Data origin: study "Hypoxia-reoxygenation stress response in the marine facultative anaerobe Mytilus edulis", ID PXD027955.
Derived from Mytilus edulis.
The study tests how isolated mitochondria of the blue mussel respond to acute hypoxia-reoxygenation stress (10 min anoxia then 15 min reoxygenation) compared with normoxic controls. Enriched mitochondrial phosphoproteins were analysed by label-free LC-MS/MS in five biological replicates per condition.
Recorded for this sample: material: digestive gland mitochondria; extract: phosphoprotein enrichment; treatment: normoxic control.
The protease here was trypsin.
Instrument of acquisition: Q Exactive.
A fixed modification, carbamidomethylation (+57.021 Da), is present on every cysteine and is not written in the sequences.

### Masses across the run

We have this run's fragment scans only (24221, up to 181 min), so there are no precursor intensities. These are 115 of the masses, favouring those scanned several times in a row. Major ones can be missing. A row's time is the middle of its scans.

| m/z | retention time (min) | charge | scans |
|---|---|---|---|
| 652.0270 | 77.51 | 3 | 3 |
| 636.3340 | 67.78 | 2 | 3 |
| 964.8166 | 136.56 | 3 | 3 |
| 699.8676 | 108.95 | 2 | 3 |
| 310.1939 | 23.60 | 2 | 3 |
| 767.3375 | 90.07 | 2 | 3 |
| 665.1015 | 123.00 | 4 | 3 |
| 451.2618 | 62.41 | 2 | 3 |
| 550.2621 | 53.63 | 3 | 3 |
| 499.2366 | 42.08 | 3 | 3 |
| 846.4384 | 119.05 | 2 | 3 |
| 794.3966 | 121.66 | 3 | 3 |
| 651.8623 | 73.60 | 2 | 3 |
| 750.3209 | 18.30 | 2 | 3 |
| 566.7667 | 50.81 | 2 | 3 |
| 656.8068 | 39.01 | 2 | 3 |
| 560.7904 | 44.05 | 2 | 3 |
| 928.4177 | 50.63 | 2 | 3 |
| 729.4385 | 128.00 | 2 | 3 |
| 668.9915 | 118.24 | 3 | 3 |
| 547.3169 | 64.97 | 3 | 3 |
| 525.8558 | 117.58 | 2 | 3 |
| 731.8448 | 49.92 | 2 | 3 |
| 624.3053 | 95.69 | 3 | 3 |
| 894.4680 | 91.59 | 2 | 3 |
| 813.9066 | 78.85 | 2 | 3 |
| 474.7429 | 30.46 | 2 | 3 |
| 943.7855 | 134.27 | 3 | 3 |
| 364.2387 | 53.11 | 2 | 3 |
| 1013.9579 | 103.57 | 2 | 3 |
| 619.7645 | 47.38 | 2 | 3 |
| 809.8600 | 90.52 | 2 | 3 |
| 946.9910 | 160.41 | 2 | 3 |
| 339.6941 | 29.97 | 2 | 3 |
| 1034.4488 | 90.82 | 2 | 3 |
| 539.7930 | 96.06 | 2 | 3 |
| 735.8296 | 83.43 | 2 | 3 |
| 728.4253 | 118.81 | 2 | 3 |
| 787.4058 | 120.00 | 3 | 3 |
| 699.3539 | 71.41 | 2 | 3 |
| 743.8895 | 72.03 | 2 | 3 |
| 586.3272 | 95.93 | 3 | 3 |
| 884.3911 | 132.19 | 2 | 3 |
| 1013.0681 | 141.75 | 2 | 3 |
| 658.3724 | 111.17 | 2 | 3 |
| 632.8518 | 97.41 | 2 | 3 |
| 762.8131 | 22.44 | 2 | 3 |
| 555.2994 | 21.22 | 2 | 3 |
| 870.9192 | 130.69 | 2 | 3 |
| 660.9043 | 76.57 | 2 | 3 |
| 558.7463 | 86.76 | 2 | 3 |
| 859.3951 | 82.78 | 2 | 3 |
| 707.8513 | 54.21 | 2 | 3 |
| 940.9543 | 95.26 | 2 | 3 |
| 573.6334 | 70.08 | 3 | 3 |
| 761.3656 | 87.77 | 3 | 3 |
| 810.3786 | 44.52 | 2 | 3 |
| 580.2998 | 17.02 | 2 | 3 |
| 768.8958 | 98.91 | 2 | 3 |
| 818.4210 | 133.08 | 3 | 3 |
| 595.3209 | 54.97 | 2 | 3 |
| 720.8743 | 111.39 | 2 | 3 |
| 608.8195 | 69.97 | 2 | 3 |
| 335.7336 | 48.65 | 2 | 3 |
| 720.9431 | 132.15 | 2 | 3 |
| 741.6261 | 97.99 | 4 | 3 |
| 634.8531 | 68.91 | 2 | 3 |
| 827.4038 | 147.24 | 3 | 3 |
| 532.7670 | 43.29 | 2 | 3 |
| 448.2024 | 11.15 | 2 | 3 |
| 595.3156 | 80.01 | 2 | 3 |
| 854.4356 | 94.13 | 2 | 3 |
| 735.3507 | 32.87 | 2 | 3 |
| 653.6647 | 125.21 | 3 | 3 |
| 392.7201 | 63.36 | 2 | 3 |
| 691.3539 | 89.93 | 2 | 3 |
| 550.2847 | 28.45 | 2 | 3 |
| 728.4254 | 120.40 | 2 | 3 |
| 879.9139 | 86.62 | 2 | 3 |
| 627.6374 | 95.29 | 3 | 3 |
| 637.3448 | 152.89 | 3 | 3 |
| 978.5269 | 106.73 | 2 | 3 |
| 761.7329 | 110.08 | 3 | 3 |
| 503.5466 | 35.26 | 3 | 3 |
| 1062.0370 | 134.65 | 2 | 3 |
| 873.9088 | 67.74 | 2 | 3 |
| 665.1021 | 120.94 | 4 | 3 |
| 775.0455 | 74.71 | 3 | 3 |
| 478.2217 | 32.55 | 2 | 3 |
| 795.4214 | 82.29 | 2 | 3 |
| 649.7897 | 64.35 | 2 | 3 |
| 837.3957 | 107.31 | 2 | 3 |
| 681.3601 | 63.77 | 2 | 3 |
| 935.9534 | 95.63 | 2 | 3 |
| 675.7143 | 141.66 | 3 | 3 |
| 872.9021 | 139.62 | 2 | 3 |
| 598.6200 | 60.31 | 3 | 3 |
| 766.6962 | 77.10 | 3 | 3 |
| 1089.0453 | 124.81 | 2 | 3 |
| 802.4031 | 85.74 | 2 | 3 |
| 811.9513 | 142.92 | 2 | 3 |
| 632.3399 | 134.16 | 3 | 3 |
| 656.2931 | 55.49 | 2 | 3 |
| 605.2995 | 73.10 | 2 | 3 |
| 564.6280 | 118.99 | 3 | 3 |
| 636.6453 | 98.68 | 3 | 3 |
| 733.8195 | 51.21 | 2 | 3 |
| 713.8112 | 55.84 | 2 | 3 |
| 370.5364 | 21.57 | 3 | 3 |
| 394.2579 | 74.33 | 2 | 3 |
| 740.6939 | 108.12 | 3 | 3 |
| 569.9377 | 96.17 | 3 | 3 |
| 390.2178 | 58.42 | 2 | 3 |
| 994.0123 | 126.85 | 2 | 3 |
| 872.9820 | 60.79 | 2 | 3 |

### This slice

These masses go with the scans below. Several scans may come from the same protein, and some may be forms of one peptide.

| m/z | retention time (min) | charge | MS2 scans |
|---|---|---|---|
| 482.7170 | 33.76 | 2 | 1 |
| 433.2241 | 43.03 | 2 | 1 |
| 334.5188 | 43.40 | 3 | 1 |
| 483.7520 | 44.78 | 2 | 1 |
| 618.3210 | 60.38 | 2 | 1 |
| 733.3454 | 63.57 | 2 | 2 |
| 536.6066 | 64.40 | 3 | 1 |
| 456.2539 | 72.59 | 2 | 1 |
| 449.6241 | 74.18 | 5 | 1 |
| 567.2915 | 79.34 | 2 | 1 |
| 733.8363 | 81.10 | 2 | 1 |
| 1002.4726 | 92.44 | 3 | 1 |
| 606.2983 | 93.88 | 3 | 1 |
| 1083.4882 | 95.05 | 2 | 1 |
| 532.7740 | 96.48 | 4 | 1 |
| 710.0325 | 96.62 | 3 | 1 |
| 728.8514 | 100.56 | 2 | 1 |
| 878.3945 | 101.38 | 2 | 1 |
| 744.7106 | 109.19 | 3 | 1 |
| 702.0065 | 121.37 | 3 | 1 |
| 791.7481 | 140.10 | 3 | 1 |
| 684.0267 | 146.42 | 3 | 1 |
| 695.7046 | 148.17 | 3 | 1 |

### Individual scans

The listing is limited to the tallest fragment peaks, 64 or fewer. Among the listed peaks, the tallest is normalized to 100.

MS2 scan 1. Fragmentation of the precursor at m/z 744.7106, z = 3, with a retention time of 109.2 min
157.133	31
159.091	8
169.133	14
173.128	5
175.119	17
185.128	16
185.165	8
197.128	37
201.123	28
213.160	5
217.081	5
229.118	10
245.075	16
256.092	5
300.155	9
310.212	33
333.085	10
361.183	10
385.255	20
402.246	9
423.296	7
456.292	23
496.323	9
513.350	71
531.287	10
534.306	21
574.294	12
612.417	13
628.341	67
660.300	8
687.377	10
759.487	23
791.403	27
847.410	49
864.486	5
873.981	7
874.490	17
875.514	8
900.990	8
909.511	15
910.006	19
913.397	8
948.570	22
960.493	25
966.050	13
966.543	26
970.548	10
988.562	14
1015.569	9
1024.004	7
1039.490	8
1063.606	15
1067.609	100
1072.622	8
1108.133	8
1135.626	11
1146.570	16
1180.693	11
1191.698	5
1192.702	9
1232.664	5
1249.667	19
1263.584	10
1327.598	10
Ion assignments: 513.350 y4; 612.417 y5; 759.487 y6; 988.562 y8; 1135.626 y9; 1249.667 y10; 1024.004 y16++; 185.128 b2; 300.155 b3; 496.323 y4-NH3; 970.548 y8-H2O; 157.133 a2; 310.212 VPL internal
Leading candidate: ALDEFYDKNFNDFVPLRK as its M+1 isotope
Confidence in the match: 0.90
From: H(+)-transporting two-sector ATPase (MEDL_28798, A0A8S3S9G9)

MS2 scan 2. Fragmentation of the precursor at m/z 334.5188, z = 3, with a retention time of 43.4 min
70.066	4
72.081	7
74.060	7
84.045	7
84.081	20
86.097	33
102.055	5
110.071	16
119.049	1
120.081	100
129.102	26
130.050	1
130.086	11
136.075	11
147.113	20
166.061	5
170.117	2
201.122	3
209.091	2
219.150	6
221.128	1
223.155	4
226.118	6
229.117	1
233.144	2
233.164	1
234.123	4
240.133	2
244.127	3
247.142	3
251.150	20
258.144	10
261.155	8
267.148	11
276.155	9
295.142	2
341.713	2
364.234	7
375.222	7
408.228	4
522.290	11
Ion assignments: 147.113 y1; 74.060 y1++; 261.155 y2; 408.228 y3; 251.150 b2; 364.234 b3; 247.142 b4++; 129.102 y1-H2O; 130.086 y1-NH3; 244.127 y2-NH3; 233.144 b2-H2O; 223.155 a2; 84.045 Imm-E-H2O; 84.081 Imm-K-NH3; 86.097 Imm-L/I; 102.055 Imm-E; 110.071 Imm-H; 120.081 Imm-F
Leading candidate: IHLETFNK
Confidence in the match: 0.99
From: 5-demethoxyubiquinone hydroxylase, mitochondrial (MEDL_43055, A0A8S3T9P7)

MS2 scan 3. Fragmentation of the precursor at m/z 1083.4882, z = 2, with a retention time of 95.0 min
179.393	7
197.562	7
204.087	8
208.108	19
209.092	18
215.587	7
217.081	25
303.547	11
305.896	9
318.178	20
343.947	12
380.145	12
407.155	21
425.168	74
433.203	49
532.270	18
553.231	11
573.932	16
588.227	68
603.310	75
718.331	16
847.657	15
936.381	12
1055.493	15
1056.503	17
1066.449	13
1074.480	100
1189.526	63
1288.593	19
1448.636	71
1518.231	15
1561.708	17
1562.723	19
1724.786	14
Ion assignments: 318.178 y3; 433.203 y4; 532.270 y5; 603.310 y6; 1189.526 y11; 1288.593 y12; 1561.708 y14; 1724.786 y15; 718.331 b6; 1448.636 b12; 1056.503 y10-H2O; 208.108 b2-H2O; 209.092 b2-NH3; 425.168 b4-NH3; 588.227 b5-NH3; 1074.480 parent-H2O++; 217.081 SE internal; 380.145 SEY internal; 1562.723 y14 M+1
Leading candidate: QPSEYICVDENLDAVDGNK
Confidence in the match: 0.99
From: Short-chain collagen C4 (MEDL_18867, A0A8S3R8F5)

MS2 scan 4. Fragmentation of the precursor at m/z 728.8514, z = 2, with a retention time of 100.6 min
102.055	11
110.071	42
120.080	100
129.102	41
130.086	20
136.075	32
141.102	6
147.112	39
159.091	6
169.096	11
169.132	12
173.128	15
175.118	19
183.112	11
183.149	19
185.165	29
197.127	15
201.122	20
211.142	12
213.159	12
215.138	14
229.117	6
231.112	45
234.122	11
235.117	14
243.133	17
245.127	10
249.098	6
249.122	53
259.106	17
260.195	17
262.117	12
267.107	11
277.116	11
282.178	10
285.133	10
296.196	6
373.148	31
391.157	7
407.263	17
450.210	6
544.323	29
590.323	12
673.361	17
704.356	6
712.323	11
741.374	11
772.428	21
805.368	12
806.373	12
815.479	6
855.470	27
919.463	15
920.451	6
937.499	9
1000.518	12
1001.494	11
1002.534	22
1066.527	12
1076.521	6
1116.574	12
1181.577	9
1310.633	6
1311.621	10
Ion assignments: 147.112 y1; 260.195 y2; 407.263 y3; 544.323 y4; 673.361 y5; 772.428 y6; 919.463 y7; 1066.527 y8; 277.116 b2; 391.157 b3; 129.102 y1-H2O; 130.086 y1-NH3; 855.470 y7-CH4SO; 1002.534 y8-CH4SO; 1116.574 y9-CH4SO; 259.106 b2-H2O; 373.148 b3-H2O; 102.055 a1; 249.122 a2; 201.122 VE-CO internal; 229.117 VE internal; 234.122 FN-CO internal; 249.098 EH-H2O internal; 262.117 FN internal; 267.107 EH internal; 285.133 HF internal; 110.071 Imm-H; 120.080 Imm-F
Leading candidate: EFNFM[Oxidation]VEHFLK
Confidence in the match: 0.99
From: BPHL (MEDL_25246, A0A8S3RQD6)

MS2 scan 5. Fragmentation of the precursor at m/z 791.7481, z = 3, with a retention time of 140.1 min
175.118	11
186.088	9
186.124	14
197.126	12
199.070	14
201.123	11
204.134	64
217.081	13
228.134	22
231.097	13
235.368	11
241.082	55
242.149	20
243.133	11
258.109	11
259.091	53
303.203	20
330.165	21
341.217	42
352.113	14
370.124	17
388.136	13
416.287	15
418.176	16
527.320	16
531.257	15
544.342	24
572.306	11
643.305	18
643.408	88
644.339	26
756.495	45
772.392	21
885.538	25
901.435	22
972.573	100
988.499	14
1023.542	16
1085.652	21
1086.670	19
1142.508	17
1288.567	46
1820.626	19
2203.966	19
Ion assignments: 204.134 y2; 303.203 y3; 416.287 y4; 544.342 y5; 643.408 y6; 756.495 y7; 885.538 y8; 972.573 y9; 1085.652 y10; 418.176 b3; 531.257 b4; 644.339 b5; 772.392 b6; 901.435 b7; 1288.567 b10; 186.124 y2-H2O; 527.320 y5-NH3; 1142.508 b9-NH3; 199.070 SE-H2O internal; 201.123 LS internal; 217.081 SE internal; 228.134 VQ internal; 231.097 EE-CO internal; 241.082 EE-H2O internal; 242.149 LQ internal; 243.133 EI internal; 258.109 QE internal; 259.091 EE internal; 330.165 ELS internal; 341.217 IVQ internal; 370.124 EEE-H2O internal; 388.136 EEE internal
Leading candidate: CKEILQEEEELSEIVQLVGK
Confidence in the match: 0.99
From: H(+)-transporting two-sector ATPase (MEDL_28798, A0A8S3S9G9)

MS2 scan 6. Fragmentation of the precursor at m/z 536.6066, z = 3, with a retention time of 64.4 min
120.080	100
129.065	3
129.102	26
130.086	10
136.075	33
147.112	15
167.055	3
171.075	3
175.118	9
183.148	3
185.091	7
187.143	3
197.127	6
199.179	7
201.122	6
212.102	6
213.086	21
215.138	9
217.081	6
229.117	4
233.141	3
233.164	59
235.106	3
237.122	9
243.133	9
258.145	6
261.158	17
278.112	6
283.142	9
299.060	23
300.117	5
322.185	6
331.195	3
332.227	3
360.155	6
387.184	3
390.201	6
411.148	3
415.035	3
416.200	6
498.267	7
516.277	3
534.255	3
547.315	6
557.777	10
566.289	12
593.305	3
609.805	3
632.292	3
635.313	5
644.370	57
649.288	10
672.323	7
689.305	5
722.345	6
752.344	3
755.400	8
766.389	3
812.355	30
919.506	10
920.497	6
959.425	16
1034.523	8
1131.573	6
Ion assignments: 147.112 y1; 332.227 y3; 547.315 y5; 644.370 y6; 1034.523 y9; 1131.573 y10; 566.289 y10++; 609.805 y11++; 261.158 b2; 390.201 b3; 689.305 b6; 129.102 y1-H2O; 130.086 y1-NH3; 755.400 y7-NH3; 557.777 y10-NH3++; 722.345 b13-H2O++; 233.164 a2; 185.091 SP internal; 212.102 PN internal; 213.086 PD internal; 215.138 LE-CO internal; 217.081 ES internal; 243.133 LE internal; 300.117 SPD internal; 360.155 PDF internal; 498.267 PNTGK internal; 120.080 Imm-F
Leading candidate: FLESPDFQPNTGKK
Confidence in the match: 0.99
From: Serine/threonine protein phosphatase 2A regulatory subunit (MEDL_28499, A0A8S3SCH9)

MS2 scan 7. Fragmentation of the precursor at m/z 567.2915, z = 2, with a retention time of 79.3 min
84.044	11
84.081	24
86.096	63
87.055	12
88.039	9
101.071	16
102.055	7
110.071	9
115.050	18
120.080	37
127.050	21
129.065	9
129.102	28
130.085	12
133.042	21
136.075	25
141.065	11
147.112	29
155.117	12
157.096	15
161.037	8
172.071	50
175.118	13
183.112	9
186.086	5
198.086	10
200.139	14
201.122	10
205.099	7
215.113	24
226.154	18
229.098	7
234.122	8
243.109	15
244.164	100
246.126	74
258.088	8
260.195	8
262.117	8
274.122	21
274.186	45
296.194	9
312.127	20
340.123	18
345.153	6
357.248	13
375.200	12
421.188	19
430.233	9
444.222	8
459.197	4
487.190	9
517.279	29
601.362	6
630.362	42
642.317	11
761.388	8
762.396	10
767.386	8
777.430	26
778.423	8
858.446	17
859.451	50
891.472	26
Ion assignments: 147.112 y1; 244.164 y2; 357.248 y3; 517.279 y4; 630.362 y5; 777.430 y6; 891.472 y7; 115.050 b2; 172.071 b3; 243.109 b4; 129.102 y1-H2O; 130.085 y1-NH3; 226.154 y2-H2O; 340.123 b5-NH3; 487.190 b6-NH3; 87.055 a2; 215.113 a4; 101.071 GA-CO internal; 129.065 GA internal; 186.086 AN internal; 234.122 NF-CO internal; 246.126 LC-CO internal; 262.117 NF internal; 274.122 LC internal; 375.200 NFL internal; 421.188 FLC internal; 84.081 Imm-K-NH3; 86.096 Imm-L/I; 120.080 Imm-F; 133.042 Imm-C(cam)
Leading candidate: GGGANFLCLPK
Confidence in the match: 0.99
From: Short-chain collagen C4 (MEDL_18867, A0A8S3R8F5)

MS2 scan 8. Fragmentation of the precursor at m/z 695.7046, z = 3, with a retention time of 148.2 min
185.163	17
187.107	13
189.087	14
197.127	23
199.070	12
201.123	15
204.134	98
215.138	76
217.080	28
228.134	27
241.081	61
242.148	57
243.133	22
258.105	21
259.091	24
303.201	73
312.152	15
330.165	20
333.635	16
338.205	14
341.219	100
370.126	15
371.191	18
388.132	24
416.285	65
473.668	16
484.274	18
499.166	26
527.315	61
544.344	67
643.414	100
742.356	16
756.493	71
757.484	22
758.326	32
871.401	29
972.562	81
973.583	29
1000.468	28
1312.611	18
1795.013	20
Against scan 5, this peptide measures about 288.13 Da lighter. Shared peaks include scan 5's y2, y3, y4, y5, y6, y7 and y9. Moved by the same mass: scan 5's b4 to 243.133 (b2 here), b6 to 484.274 (b4 here).
Ion assignments: 204.134 y2; 303.201 y3; 416.285 y4; 544.344 y5; 643.414 y6; 756.493 y7; 972.562 y9; 243.133 b2; 484.274 b4; 742.356 b6; 871.401 b7; 187.107 y2-NH3; 527.315 y5-NH3; 338.205 b3-H2O; 215.138 a2; 189.087 SE-CO internal; 199.070 SE-H2O internal; 201.123 LS internal; 217.080 SE internal; 228.134 VQ internal; 241.081 EE-H2O internal; 242.148 LQ internal; 258.105 QE internal; 259.091 EE internal; 312.152 ELS-H2O internal; 330.165 ELS internal; 341.219 IVQ internal; 371.191 LQE internal; 388.132 EEE internal
Leading candidate: EILQEEEELSEIVQLVGK
Confidence in the match: 0.99
From: H(+)-transporting two-sector ATPase (MEDL_28798, A0A8S3S9G9)

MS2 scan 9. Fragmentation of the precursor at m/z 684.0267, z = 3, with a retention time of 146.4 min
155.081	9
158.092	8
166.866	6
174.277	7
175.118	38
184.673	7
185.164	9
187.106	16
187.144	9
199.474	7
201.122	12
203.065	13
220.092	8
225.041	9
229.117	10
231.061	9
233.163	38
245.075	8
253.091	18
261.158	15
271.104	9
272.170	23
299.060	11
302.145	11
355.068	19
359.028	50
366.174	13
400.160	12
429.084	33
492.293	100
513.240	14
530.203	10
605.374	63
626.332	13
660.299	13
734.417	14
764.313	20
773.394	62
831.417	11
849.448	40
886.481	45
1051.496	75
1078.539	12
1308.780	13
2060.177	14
Ion assignments: 175.118 y1; 492.293 y4; 605.374 y5; 734.417 y6; 849.448 y7; 1051.496 y9; 261.158 b2; 773.394 b6; 886.481 b7; 158.092 y1-NH3; 233.163 a2; 201.122 IS internal; 203.065 SD internal; 229.117 DI internal; 231.061 DD internal; 245.075 DE internal; 253.091 HD internal; 366.174 HDI internal; 400.160 FHD internal; 513.240 LFHD internal
Leading candidate: IFLFHDIISDDEIGFLR
Confidence in the match: 0.99
From: P4HA (MEDL_12965, A0A8S3QU63)

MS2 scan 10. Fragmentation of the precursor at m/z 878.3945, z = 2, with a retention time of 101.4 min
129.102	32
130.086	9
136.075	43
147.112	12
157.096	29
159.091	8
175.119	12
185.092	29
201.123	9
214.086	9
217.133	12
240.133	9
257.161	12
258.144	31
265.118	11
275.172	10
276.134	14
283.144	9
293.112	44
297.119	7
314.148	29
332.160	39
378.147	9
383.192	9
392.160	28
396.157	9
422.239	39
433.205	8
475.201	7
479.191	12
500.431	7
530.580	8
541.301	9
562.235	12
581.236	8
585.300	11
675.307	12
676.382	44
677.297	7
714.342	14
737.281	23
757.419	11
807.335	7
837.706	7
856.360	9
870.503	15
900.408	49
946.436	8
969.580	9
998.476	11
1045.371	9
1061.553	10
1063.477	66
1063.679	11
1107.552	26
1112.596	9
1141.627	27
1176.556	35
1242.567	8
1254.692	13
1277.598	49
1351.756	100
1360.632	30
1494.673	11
Ion assignments: 147.112 y1; 275.172 y2; 422.239 y3; 585.300 y4; 714.342 y5; 900.408 y7; 1063.477 y8; 1176.556 y9; 1277.598 y10; 185.092 b2; 332.160 b3; 479.191 b4; 129.102 y1-H2O; 130.086 y1-NH3; 257.161 y2-H2O; 258.144 y2-NH3; 1360.632 y11-CH4SO; 314.148 b3-H2O; 562.235 b5-H2O; 675.307 b6-H2O; 157.096 a2; 265.118 EY-CO internal; 276.134 FQ internal; 293.112 EY internal; 378.147 FM[Oxidation]T-H2O internal; 392.160 PFM[Oxidation] internal; 396.157 FM[Oxidation]T internal; 136.075 Imm-Y
Leading candidate: SPFM[Oxidation]TLYGEEYFQK
Confidence in the match: 0.90
From: BPHL (MEDL_25246, A0A8S3RQD6)

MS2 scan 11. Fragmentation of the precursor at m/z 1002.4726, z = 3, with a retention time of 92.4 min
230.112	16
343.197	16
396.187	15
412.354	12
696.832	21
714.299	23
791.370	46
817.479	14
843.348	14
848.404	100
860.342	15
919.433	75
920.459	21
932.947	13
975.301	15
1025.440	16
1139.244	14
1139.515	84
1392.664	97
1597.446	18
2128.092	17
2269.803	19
Ion assignments: 791.370 y7; 396.187 y7++; 848.404 y8; 919.433 y9; 1139.515 y11; 1392.664 y14; 696.832 y14++; 230.112 b3; 343.197 b4
Leading candidate: GATLQIDAPSTQNGEEPGVGYAGPGSNFNR as its M+1 isotope
Confidence in the match: 0.45
Close rivals: GATLQIDAPSTQN[Deamidated]GEEPGVGYAGPGSNFNR - 0.15; anything else - 0.40
Either deamidation, or the instrument picked a heavier isotope.
From: HSac2 domain-containing protein (MEDL_62383, A0A8S3V2Y4), if the peptide is right

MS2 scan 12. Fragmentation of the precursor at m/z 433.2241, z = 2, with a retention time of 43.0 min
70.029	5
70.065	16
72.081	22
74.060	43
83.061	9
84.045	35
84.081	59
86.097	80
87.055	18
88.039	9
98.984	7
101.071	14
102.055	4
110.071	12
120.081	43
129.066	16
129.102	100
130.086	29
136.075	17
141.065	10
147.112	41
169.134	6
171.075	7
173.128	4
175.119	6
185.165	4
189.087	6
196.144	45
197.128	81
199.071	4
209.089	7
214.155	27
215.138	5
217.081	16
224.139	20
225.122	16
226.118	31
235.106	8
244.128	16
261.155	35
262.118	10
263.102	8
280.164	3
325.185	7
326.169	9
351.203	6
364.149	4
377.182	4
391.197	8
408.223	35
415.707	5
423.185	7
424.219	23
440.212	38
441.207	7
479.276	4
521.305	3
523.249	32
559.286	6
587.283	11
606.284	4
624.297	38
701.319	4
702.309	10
Ion assignments: 147.112 y1; 261.155 y2; 408.223 y3; 523.249 y4; 624.297 y5; 129.102 y1-H2O; 130.086 y1-NH3; 244.128 y2-NH3; 391.197 y3-NH3; 606.284 y5-H2O; 224.139 b2-H2O; 225.122 b2-NH3; 325.185 b3-H2O; 326.169 b3-NH3; 440.212 b4-H2O; 587.283 b5-H2O; 701.319 b6-H2O; 702.309 b6-NH3; 101.071 a1; 214.155 a2; 424.219 parent-H2O++; 189.087 TD-CO internal; 197.128 LT-H2O internal; 199.071 TD-H2O internal; 215.138 LT internal; 217.081 TD internal; 235.106 DF-CO internal; 262.118 FN internal; 263.102 DF internal; 364.149 TDF internal; 74.060 Imm-T; 84.045 Imm-Q-NH3; 84.081 Imm-K-NH3; 86.097 Imm-L/I; 87.055 Imm-N; 88.039 Imm-D; 120.081 Imm-F
Leading candidate: QLTDFNK
Confidence in the match: 0.99
From: BPHL (MEDL_25246, A0A8S3RQD6)

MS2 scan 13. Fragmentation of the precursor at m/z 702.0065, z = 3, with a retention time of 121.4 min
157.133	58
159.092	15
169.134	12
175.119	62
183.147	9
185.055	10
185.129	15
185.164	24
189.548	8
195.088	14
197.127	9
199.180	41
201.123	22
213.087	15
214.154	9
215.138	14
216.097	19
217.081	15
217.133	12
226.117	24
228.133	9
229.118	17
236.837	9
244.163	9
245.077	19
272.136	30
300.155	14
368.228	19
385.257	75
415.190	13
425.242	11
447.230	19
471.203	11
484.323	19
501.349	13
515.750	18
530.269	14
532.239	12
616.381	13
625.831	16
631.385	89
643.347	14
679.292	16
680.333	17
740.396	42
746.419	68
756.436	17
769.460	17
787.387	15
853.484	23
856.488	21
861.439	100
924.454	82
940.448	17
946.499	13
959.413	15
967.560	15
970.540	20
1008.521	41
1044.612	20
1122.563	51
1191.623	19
Ion assignments: 175.119 y1; 385.257 y3; 484.323 y4; 631.385 y5; 746.419 y6; 861.439 y7; 1008.521 y8; 1122.563 y9; 625.831 y10++; 185.129 b2; 300.155 b3; 368.228 y3-NH3; 157.133 a2; 169.134 VP-CO internal; 197.127 VP internal; 201.123 LD-CO internal; 217.081 DE-CO internal; 229.118 LD internal; 245.077 DE internal
Leading candidate: ALDEFYDKNFN[Deamidated]DFVPLR
Confidence in the match: 0.99
From: H(+)-transporting two-sector ATPase (MEDL_28798, A0A8S3S9G9)

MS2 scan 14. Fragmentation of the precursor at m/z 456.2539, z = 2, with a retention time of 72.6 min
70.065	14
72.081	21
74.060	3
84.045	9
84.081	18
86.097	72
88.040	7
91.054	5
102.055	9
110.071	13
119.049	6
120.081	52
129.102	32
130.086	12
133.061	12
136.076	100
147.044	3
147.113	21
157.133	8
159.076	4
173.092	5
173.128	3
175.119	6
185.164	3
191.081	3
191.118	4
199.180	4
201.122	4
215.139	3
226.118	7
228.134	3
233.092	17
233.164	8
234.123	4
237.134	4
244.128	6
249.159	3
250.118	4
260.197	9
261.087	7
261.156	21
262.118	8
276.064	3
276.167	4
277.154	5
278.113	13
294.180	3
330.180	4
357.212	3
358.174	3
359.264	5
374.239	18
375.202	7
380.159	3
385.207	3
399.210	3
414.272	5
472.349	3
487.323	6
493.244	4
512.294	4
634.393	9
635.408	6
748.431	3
Ion assignments: 147.113 y1; 261.156 y2; 374.239 y3; 487.323 y4; 634.393 y5; 748.431 y6; 278.113 b2; 129.102 y1-H2O; 130.086 y1-NH3; 244.128 y2-NH3; 357.212 y3-NH3; 261.087 b2-NH3; 250.118 a2; 228.134 LN internal; 234.123 NF-CO internal; 262.118 NF internal; 375.202 NFI internal; 84.081 Imm-K-NH3; 86.097 Imm-L/I; 120.081 Imm-F; 136.076 Imm-Y
Leading candidate: YNFILNK
Confidence in the match: 0.99
From: HSac2 domain-containing protein (MEDL_62383, A0A8S3V2Y4)

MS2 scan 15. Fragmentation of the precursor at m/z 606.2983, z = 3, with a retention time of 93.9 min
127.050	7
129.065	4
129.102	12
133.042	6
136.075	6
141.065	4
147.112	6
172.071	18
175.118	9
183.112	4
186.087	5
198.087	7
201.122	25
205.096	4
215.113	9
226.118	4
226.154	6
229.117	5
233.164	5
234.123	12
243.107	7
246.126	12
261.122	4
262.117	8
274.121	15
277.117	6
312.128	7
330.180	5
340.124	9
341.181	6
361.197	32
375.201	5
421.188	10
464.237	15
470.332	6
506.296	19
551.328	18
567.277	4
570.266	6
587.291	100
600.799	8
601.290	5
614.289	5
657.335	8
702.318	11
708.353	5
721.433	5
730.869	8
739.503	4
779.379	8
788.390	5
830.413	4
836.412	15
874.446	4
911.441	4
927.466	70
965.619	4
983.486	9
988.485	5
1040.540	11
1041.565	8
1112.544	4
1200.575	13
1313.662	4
Against scan 7, the neutral mass is about 683.30 Da heavier. Recurring here: that scan's b3 and b4. Shifted by that mass: scan 7's y1 to 830.413 (y6 here), y2 to 927.466 (y7 here), y3 to 1040.540 (y8 here), y4 to 1200.575 (y9 here), y5 to 1313.662 (y10 here).
Ion assignments: 175.118 y1; 361.197 y2; 587.291 y4; 702.318 y5; 830.413 y6; 927.466 y7; 464.237 y7++; 1040.540 y8; 1200.575 y9; 600.799 y9++; 1313.662 y10; 657.335 y10++; 730.869 y11++; 172.071 b3; 243.107 b4; 570.266 y4-NH3; 779.379 y12-NH3++; 340.124 b5-NH3; 215.113 a4; 129.065 GA internal; 186.087 AN internal; 226.154 PK internal; 234.123 NF-CO internal; 246.126 LC-CO internal; 262.117 NF internal; 274.121 LC internal; 341.181 PKD internal; 375.201 NFL internal; 421.188 FLC internal; 567.277 PKDPE internal; 133.042 Imm-C(cam)
Leading candidate: GGGANFLCLPKDPEWR
Confidence in the match: 0.99
From: Short-chain collagen C4 (MEDL_18867, A0A8S3R8F5)

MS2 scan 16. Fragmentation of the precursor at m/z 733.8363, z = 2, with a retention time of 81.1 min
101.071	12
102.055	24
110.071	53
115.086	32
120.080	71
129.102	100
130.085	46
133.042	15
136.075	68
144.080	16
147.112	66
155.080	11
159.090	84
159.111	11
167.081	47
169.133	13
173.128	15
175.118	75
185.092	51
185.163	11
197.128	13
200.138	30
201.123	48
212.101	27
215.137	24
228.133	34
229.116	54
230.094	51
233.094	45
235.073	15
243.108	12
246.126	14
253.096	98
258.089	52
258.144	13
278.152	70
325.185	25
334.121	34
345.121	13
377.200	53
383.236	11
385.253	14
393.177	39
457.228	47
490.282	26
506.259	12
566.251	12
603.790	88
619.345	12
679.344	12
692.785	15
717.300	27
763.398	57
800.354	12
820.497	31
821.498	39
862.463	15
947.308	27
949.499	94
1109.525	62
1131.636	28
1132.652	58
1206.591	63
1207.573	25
Ion assignments: 147.112 y1; 377.200 y3; 490.282 y4; 763.398 y6; 862.463 y7; 949.499 y8; 1109.525 y9; 1206.591 y10; 603.790 y10++; 129.102 y1-H2O; 130.085 y1-NH3; 258.144 y2-H2O; 102.055 a1; 233.094 a2; 345.121 PCS internal; 717.300 PCSVCL internal; 133.042 Imm-C(cam)
Leading candidate: EMPCSVCLITEK
Confidence in the match: 0.99
From: Short-chain collagen C4 (MEDL_18867, A0A8S3R8F5)

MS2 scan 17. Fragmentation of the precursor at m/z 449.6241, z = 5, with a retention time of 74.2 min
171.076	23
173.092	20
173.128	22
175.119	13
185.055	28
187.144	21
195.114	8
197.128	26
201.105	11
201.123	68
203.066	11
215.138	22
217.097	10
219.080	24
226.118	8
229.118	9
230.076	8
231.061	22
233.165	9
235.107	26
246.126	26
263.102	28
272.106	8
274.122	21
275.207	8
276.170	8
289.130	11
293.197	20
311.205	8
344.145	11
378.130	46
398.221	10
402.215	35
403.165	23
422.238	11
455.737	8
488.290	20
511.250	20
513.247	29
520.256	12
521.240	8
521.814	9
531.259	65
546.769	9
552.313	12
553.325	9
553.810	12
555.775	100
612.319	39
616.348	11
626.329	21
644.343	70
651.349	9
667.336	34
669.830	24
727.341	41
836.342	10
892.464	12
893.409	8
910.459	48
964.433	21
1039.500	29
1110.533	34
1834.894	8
Ion assignments: -
Leading candidate: unassigned

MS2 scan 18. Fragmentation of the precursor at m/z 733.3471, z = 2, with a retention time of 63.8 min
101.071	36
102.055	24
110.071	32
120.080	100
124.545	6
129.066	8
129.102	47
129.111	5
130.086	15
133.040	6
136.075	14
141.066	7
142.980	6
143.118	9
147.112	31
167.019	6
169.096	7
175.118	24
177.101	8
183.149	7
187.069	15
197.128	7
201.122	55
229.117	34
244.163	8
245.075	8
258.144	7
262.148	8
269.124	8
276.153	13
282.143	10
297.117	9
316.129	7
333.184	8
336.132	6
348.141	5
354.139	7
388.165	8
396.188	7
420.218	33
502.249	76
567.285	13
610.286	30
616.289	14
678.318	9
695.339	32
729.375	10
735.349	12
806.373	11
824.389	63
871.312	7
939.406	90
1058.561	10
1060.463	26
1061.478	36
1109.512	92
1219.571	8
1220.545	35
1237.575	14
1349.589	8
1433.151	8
Ion assignments: -
Leading candidate: none found

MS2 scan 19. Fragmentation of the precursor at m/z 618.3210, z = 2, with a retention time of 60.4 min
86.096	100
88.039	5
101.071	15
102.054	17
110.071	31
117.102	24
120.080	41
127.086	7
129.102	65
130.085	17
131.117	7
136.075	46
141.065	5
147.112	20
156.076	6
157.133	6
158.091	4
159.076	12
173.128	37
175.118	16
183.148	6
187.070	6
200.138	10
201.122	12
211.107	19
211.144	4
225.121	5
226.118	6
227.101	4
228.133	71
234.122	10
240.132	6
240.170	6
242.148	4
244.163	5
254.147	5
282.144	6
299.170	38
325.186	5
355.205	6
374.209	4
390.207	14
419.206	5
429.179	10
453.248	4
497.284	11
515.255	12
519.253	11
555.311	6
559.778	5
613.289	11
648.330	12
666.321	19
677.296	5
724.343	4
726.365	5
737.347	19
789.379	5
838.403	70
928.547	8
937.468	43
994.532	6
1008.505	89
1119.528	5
Ion assignments: 175.118 y1; 390.207 y4; 519.253 y5; 666.321 y6; 737.347 y7; 838.403 y8; 937.468 y9; 1008.505 y10; 228.133 b2; 299.170 b3; 158.091 y1-NH3; 1119.528 y11-NH3; 559.778 y11-H2O++; 211.107 b2-NH3; 282.144 b3-NH3; 200.138 a2; 141.065 SA-H2O internal; 159.076 SA internal; 173.128 VT-CO internal; 201.122 VT internal; 101.071 Imm-Q; 102.054 Imm-E; 120.080 Imm-F
Leading candidate: VQAVTAFESAGR
Confidence in the match: 0.99
From: EF-hand domain-containing protein (MEDL_6919, A0A8S3QD65)

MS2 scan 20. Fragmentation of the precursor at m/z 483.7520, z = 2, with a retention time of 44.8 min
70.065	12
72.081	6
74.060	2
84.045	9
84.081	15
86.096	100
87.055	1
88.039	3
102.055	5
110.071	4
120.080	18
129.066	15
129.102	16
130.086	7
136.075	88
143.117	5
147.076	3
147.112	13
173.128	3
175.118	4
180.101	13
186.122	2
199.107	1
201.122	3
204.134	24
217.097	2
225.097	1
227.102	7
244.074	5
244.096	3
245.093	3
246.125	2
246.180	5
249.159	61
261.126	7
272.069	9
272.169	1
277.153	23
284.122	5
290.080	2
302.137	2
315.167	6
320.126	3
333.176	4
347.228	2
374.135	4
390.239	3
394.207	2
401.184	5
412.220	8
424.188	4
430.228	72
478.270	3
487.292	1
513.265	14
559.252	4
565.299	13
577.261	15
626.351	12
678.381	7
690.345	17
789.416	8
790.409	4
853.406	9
Ion assignments: 147.112 y1; 204.134 y2; 333.176 y3; 430.228 y4; 577.261 y5; 690.345 y6; 853.406 y7; 277.153 b2; 390.239 b3; 129.102 y1-H2O; 130.086 y1-NH3; 186.122 y2-H2O; 315.167 y3-H2O; 412.220 y4-H2O; 513.265 y5-CH4SO; 559.252 y5-H2O; 626.351 y6-CH4SO; 789.416 y7-CH4SO; 249.159 a2; 199.107 PE-CO internal; 227.102 PE internal; 245.093 M[Oxidation]P internal; 261.126 IM[Oxidation] internal; 284.122 PEG internal; 374.135 M[Oxidation]PE internal; 424.188 YIM[Oxidation] internal; 70.065 Imm-P; 84.045 Imm-E-H2O; 84.081 Imm-K-NH3; 86.096 Imm-L/I; 102.055 Imm-E; 136.075 Imm-Y
Leading candidate: LYIM[Oxidation]PEGK
Confidence in the match: 0.99
From: BPHL (MEDL_25246, A0A8S3RQD6)
Looks chimeric with: ECISMTVK/2 at m/z 484.23, with 246.180 y2; 290.080 b2; 347.228 y3; 478.270 y4; 565.299 y5; 678.381 y6

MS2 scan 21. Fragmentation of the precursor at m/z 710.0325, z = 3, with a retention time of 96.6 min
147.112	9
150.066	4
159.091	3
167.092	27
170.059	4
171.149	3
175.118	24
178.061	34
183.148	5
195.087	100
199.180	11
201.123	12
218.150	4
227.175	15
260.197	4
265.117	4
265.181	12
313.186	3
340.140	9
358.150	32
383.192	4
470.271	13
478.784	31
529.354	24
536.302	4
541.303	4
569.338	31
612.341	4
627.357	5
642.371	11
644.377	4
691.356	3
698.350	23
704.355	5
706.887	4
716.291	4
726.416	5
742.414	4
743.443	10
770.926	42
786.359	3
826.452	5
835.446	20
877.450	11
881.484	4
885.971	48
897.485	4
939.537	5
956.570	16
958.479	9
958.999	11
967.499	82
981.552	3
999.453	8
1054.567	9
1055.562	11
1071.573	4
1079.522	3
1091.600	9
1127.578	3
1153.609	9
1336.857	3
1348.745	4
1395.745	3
Ion assignments: 175.118 y1; 529.354 y4; 265.181 y4++; 644.377 y5; 743.443 y6; 956.570 y8; 478.784 y8++; 1071.573 y9; 536.302 y9++; 642.371 y11++; 706.887 y12++; 742.414 y13++; 770.926 y14++; 835.446 y15++; 885.971 y16++; 967.499 y17++; 195.087 b2; 358.150 b3; 716.291 b7; 627.357 y5-NH3; 726.416 y6-NH3; 939.537 y8-NH3; 470.271 y8-NH3++; 1054.567 y9-NH3; 1395.745 y12-NH3; 826.452 y15-H2O++; 877.450 y16-NH3++; 958.479 y17-H2O++; 958.999 y17-NH3++; 340.140 b3-H2O; 167.092 a2; 704.355 parent-NH3+++; 265.117 YT internal; 313.186 NVV internal; 1055.562 y9-NH3 M+1
Leading candidate: GHYTEGAELVDNVVDVVRR
Confidence in the match: 0.75
Close rivals: anything else - 0.25

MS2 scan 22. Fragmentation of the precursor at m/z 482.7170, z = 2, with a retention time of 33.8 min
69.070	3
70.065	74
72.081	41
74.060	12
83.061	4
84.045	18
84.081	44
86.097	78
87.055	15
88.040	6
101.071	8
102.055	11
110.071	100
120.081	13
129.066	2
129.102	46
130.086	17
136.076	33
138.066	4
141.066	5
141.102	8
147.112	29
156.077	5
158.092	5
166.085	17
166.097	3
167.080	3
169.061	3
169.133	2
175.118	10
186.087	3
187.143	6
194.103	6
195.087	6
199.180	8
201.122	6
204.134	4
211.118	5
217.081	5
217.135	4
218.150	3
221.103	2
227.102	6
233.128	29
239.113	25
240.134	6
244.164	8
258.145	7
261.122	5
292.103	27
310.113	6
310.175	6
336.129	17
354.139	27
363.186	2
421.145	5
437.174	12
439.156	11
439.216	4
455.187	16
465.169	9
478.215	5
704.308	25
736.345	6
Ion assignments: -
Leading candidate: not identified

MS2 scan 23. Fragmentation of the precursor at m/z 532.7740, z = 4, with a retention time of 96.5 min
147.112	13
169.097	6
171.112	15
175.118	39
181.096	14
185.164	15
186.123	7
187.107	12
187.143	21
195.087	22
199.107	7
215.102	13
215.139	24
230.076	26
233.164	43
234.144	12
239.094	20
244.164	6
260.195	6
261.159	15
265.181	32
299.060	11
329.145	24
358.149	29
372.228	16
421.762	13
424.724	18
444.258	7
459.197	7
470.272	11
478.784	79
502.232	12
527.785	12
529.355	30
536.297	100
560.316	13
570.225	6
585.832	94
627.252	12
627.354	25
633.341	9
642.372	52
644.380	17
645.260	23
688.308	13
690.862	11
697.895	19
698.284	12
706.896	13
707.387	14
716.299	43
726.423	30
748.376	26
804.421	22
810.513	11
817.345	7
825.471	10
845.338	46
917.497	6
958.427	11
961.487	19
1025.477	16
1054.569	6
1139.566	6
Ion assignments: 175.118 y1; 529.355 y4; 265.181 y4++; 644.380 y5; 372.228 y6++; 421.762 y7++; 478.784 y8++; 536.297 y9++; 585.832 y10++; 642.372 y11++; 706.896 y12++; 195.087 b2; 358.149 b3; 459.197 b4; 645.260 b6; 716.299 b7; 845.338 b8; 958.427 b9; 627.354 y5-NH3; 726.423 y6-NH3; 470.272 y8-NH3++; 1054.569 y9-NH3; 527.785 y9-NH3++; 697.895 y12-H2O++; 570.225 b5-H2O; 627.252 b6-H2O; 698.284 b7-H2O; 817.345 a8; 187.107 VD-CO internal; 215.102 VD internal; 230.076 DN internal; 329.145 VDN internal
Leading candidate: GHYTEGAELVDNVVDVVRR
Confidence in the match: 0.75
Close rivals: anything else - 0.25

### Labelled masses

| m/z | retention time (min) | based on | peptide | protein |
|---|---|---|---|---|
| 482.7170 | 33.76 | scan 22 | unknown | - |
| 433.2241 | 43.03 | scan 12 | QLTDFNK | BPHL (A0A8S3RQD6) |
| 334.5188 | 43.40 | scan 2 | IHLETFNK | 5-demethoxyubiquinone hydroxylase, mitochondrial (A0A8S3T9P7) |
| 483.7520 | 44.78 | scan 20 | LYIM[Oxidation]PEGK | BPHL (A0A8S3RQD6) |
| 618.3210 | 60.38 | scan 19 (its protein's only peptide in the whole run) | VQAVTAFESAGR | EF-hand domain-containing protein (A0A8S3QD65) (rests on one peptide) |
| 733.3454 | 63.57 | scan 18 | unknown | - |
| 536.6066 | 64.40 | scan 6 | FLESPDFQPNTGKK | Serine/threonine protein phosphatase 2A regulatory subunit (A0A8S3SCH9) |
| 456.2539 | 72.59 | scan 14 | YNFILNK | HSac2 domain-containing protein (A0A8S3V2Y4) |
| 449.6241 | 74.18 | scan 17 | unknown | - |
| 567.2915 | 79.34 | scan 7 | GGGANFLCLPK | Short-chain collagen C4 (A0A8S3R8F5) |
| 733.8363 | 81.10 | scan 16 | EMPCSVCLITEK | Short-chain collagen C4 (A0A8S3R8F5) |
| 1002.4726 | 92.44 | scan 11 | GATLQIDAPSTQNGEEPGVGYAGPGSNFNR as its M+1 isotope (only a guess) | HSac2 domain-containing protein (A0A8S3V2Y4), if the peptide is right |
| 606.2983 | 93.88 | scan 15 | GGGANFLCLPKDPEWR | Short-chain collagen C4 (A0A8S3R8F5) |
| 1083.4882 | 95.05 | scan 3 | QPSEYICVDENLDAVDGNK | Short-chain collagen C4 (A0A8S3R8F5) |
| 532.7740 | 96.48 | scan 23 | GHYTEGAELVDNVVDVVRR (uncertain) | - |
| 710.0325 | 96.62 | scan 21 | GHYTEGAELVDNVVDVVRR (uncertain) | - |
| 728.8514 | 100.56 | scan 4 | EFNFM[Oxidation]VEHFLK | BPHL (A0A8S3RQD6) |
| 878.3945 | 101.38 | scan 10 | SPFM[Oxidation]TLYGEEYFQK | BPHL (A0A8S3RQD6) |
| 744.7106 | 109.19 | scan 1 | ALDEFYDKNFNDFVPLRK as its M+1 isotope | H(+)-transporting two-sector ATPase (A0A8S3S9G9) |
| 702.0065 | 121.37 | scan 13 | ALDEFYDKNFN[Deamidated]DFVPLR | H(+)-transporting two-sector ATPase (A0A8S3S9G9) |
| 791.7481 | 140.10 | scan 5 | CKEILQEEEELSEIVQLVGK | H(+)-transporting two-sector ATPase (A0A8S3S9G9) |
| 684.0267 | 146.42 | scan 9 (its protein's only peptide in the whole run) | IFLFHDIISDDEIGFLR | P4HA (A0A8S3QU63) (rests on one peptide) |
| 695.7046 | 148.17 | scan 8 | EILQEEEELSEIVQLVGK | H(+)-transporting two-sector ATPase (A0A8S3S9G9) |

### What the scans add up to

- Scans 1, 5, 8 and 13: 4 peptides of H(+)-transporting two-sector ATPase (MEDL_28798, A0A8S3S9G9). These scans cover residues 398-415 and 417-436 of its 466 residues.
- Scans 3, 7, 15 and 16: 4 peptides of Short-chain collagen C4 (MEDL_18867, A0A8S3R8F5). These scans cover residues 174-189, 223-234 and 268-286 of its 322 residues.
- Scans 4, 10, 12 and 20: 4 peptides of BPHL (MEDL_25246, A0A8S3RQD6). These scans cover residues 106-112, 217-230, 290-297 and 307-317 of its 319 residues.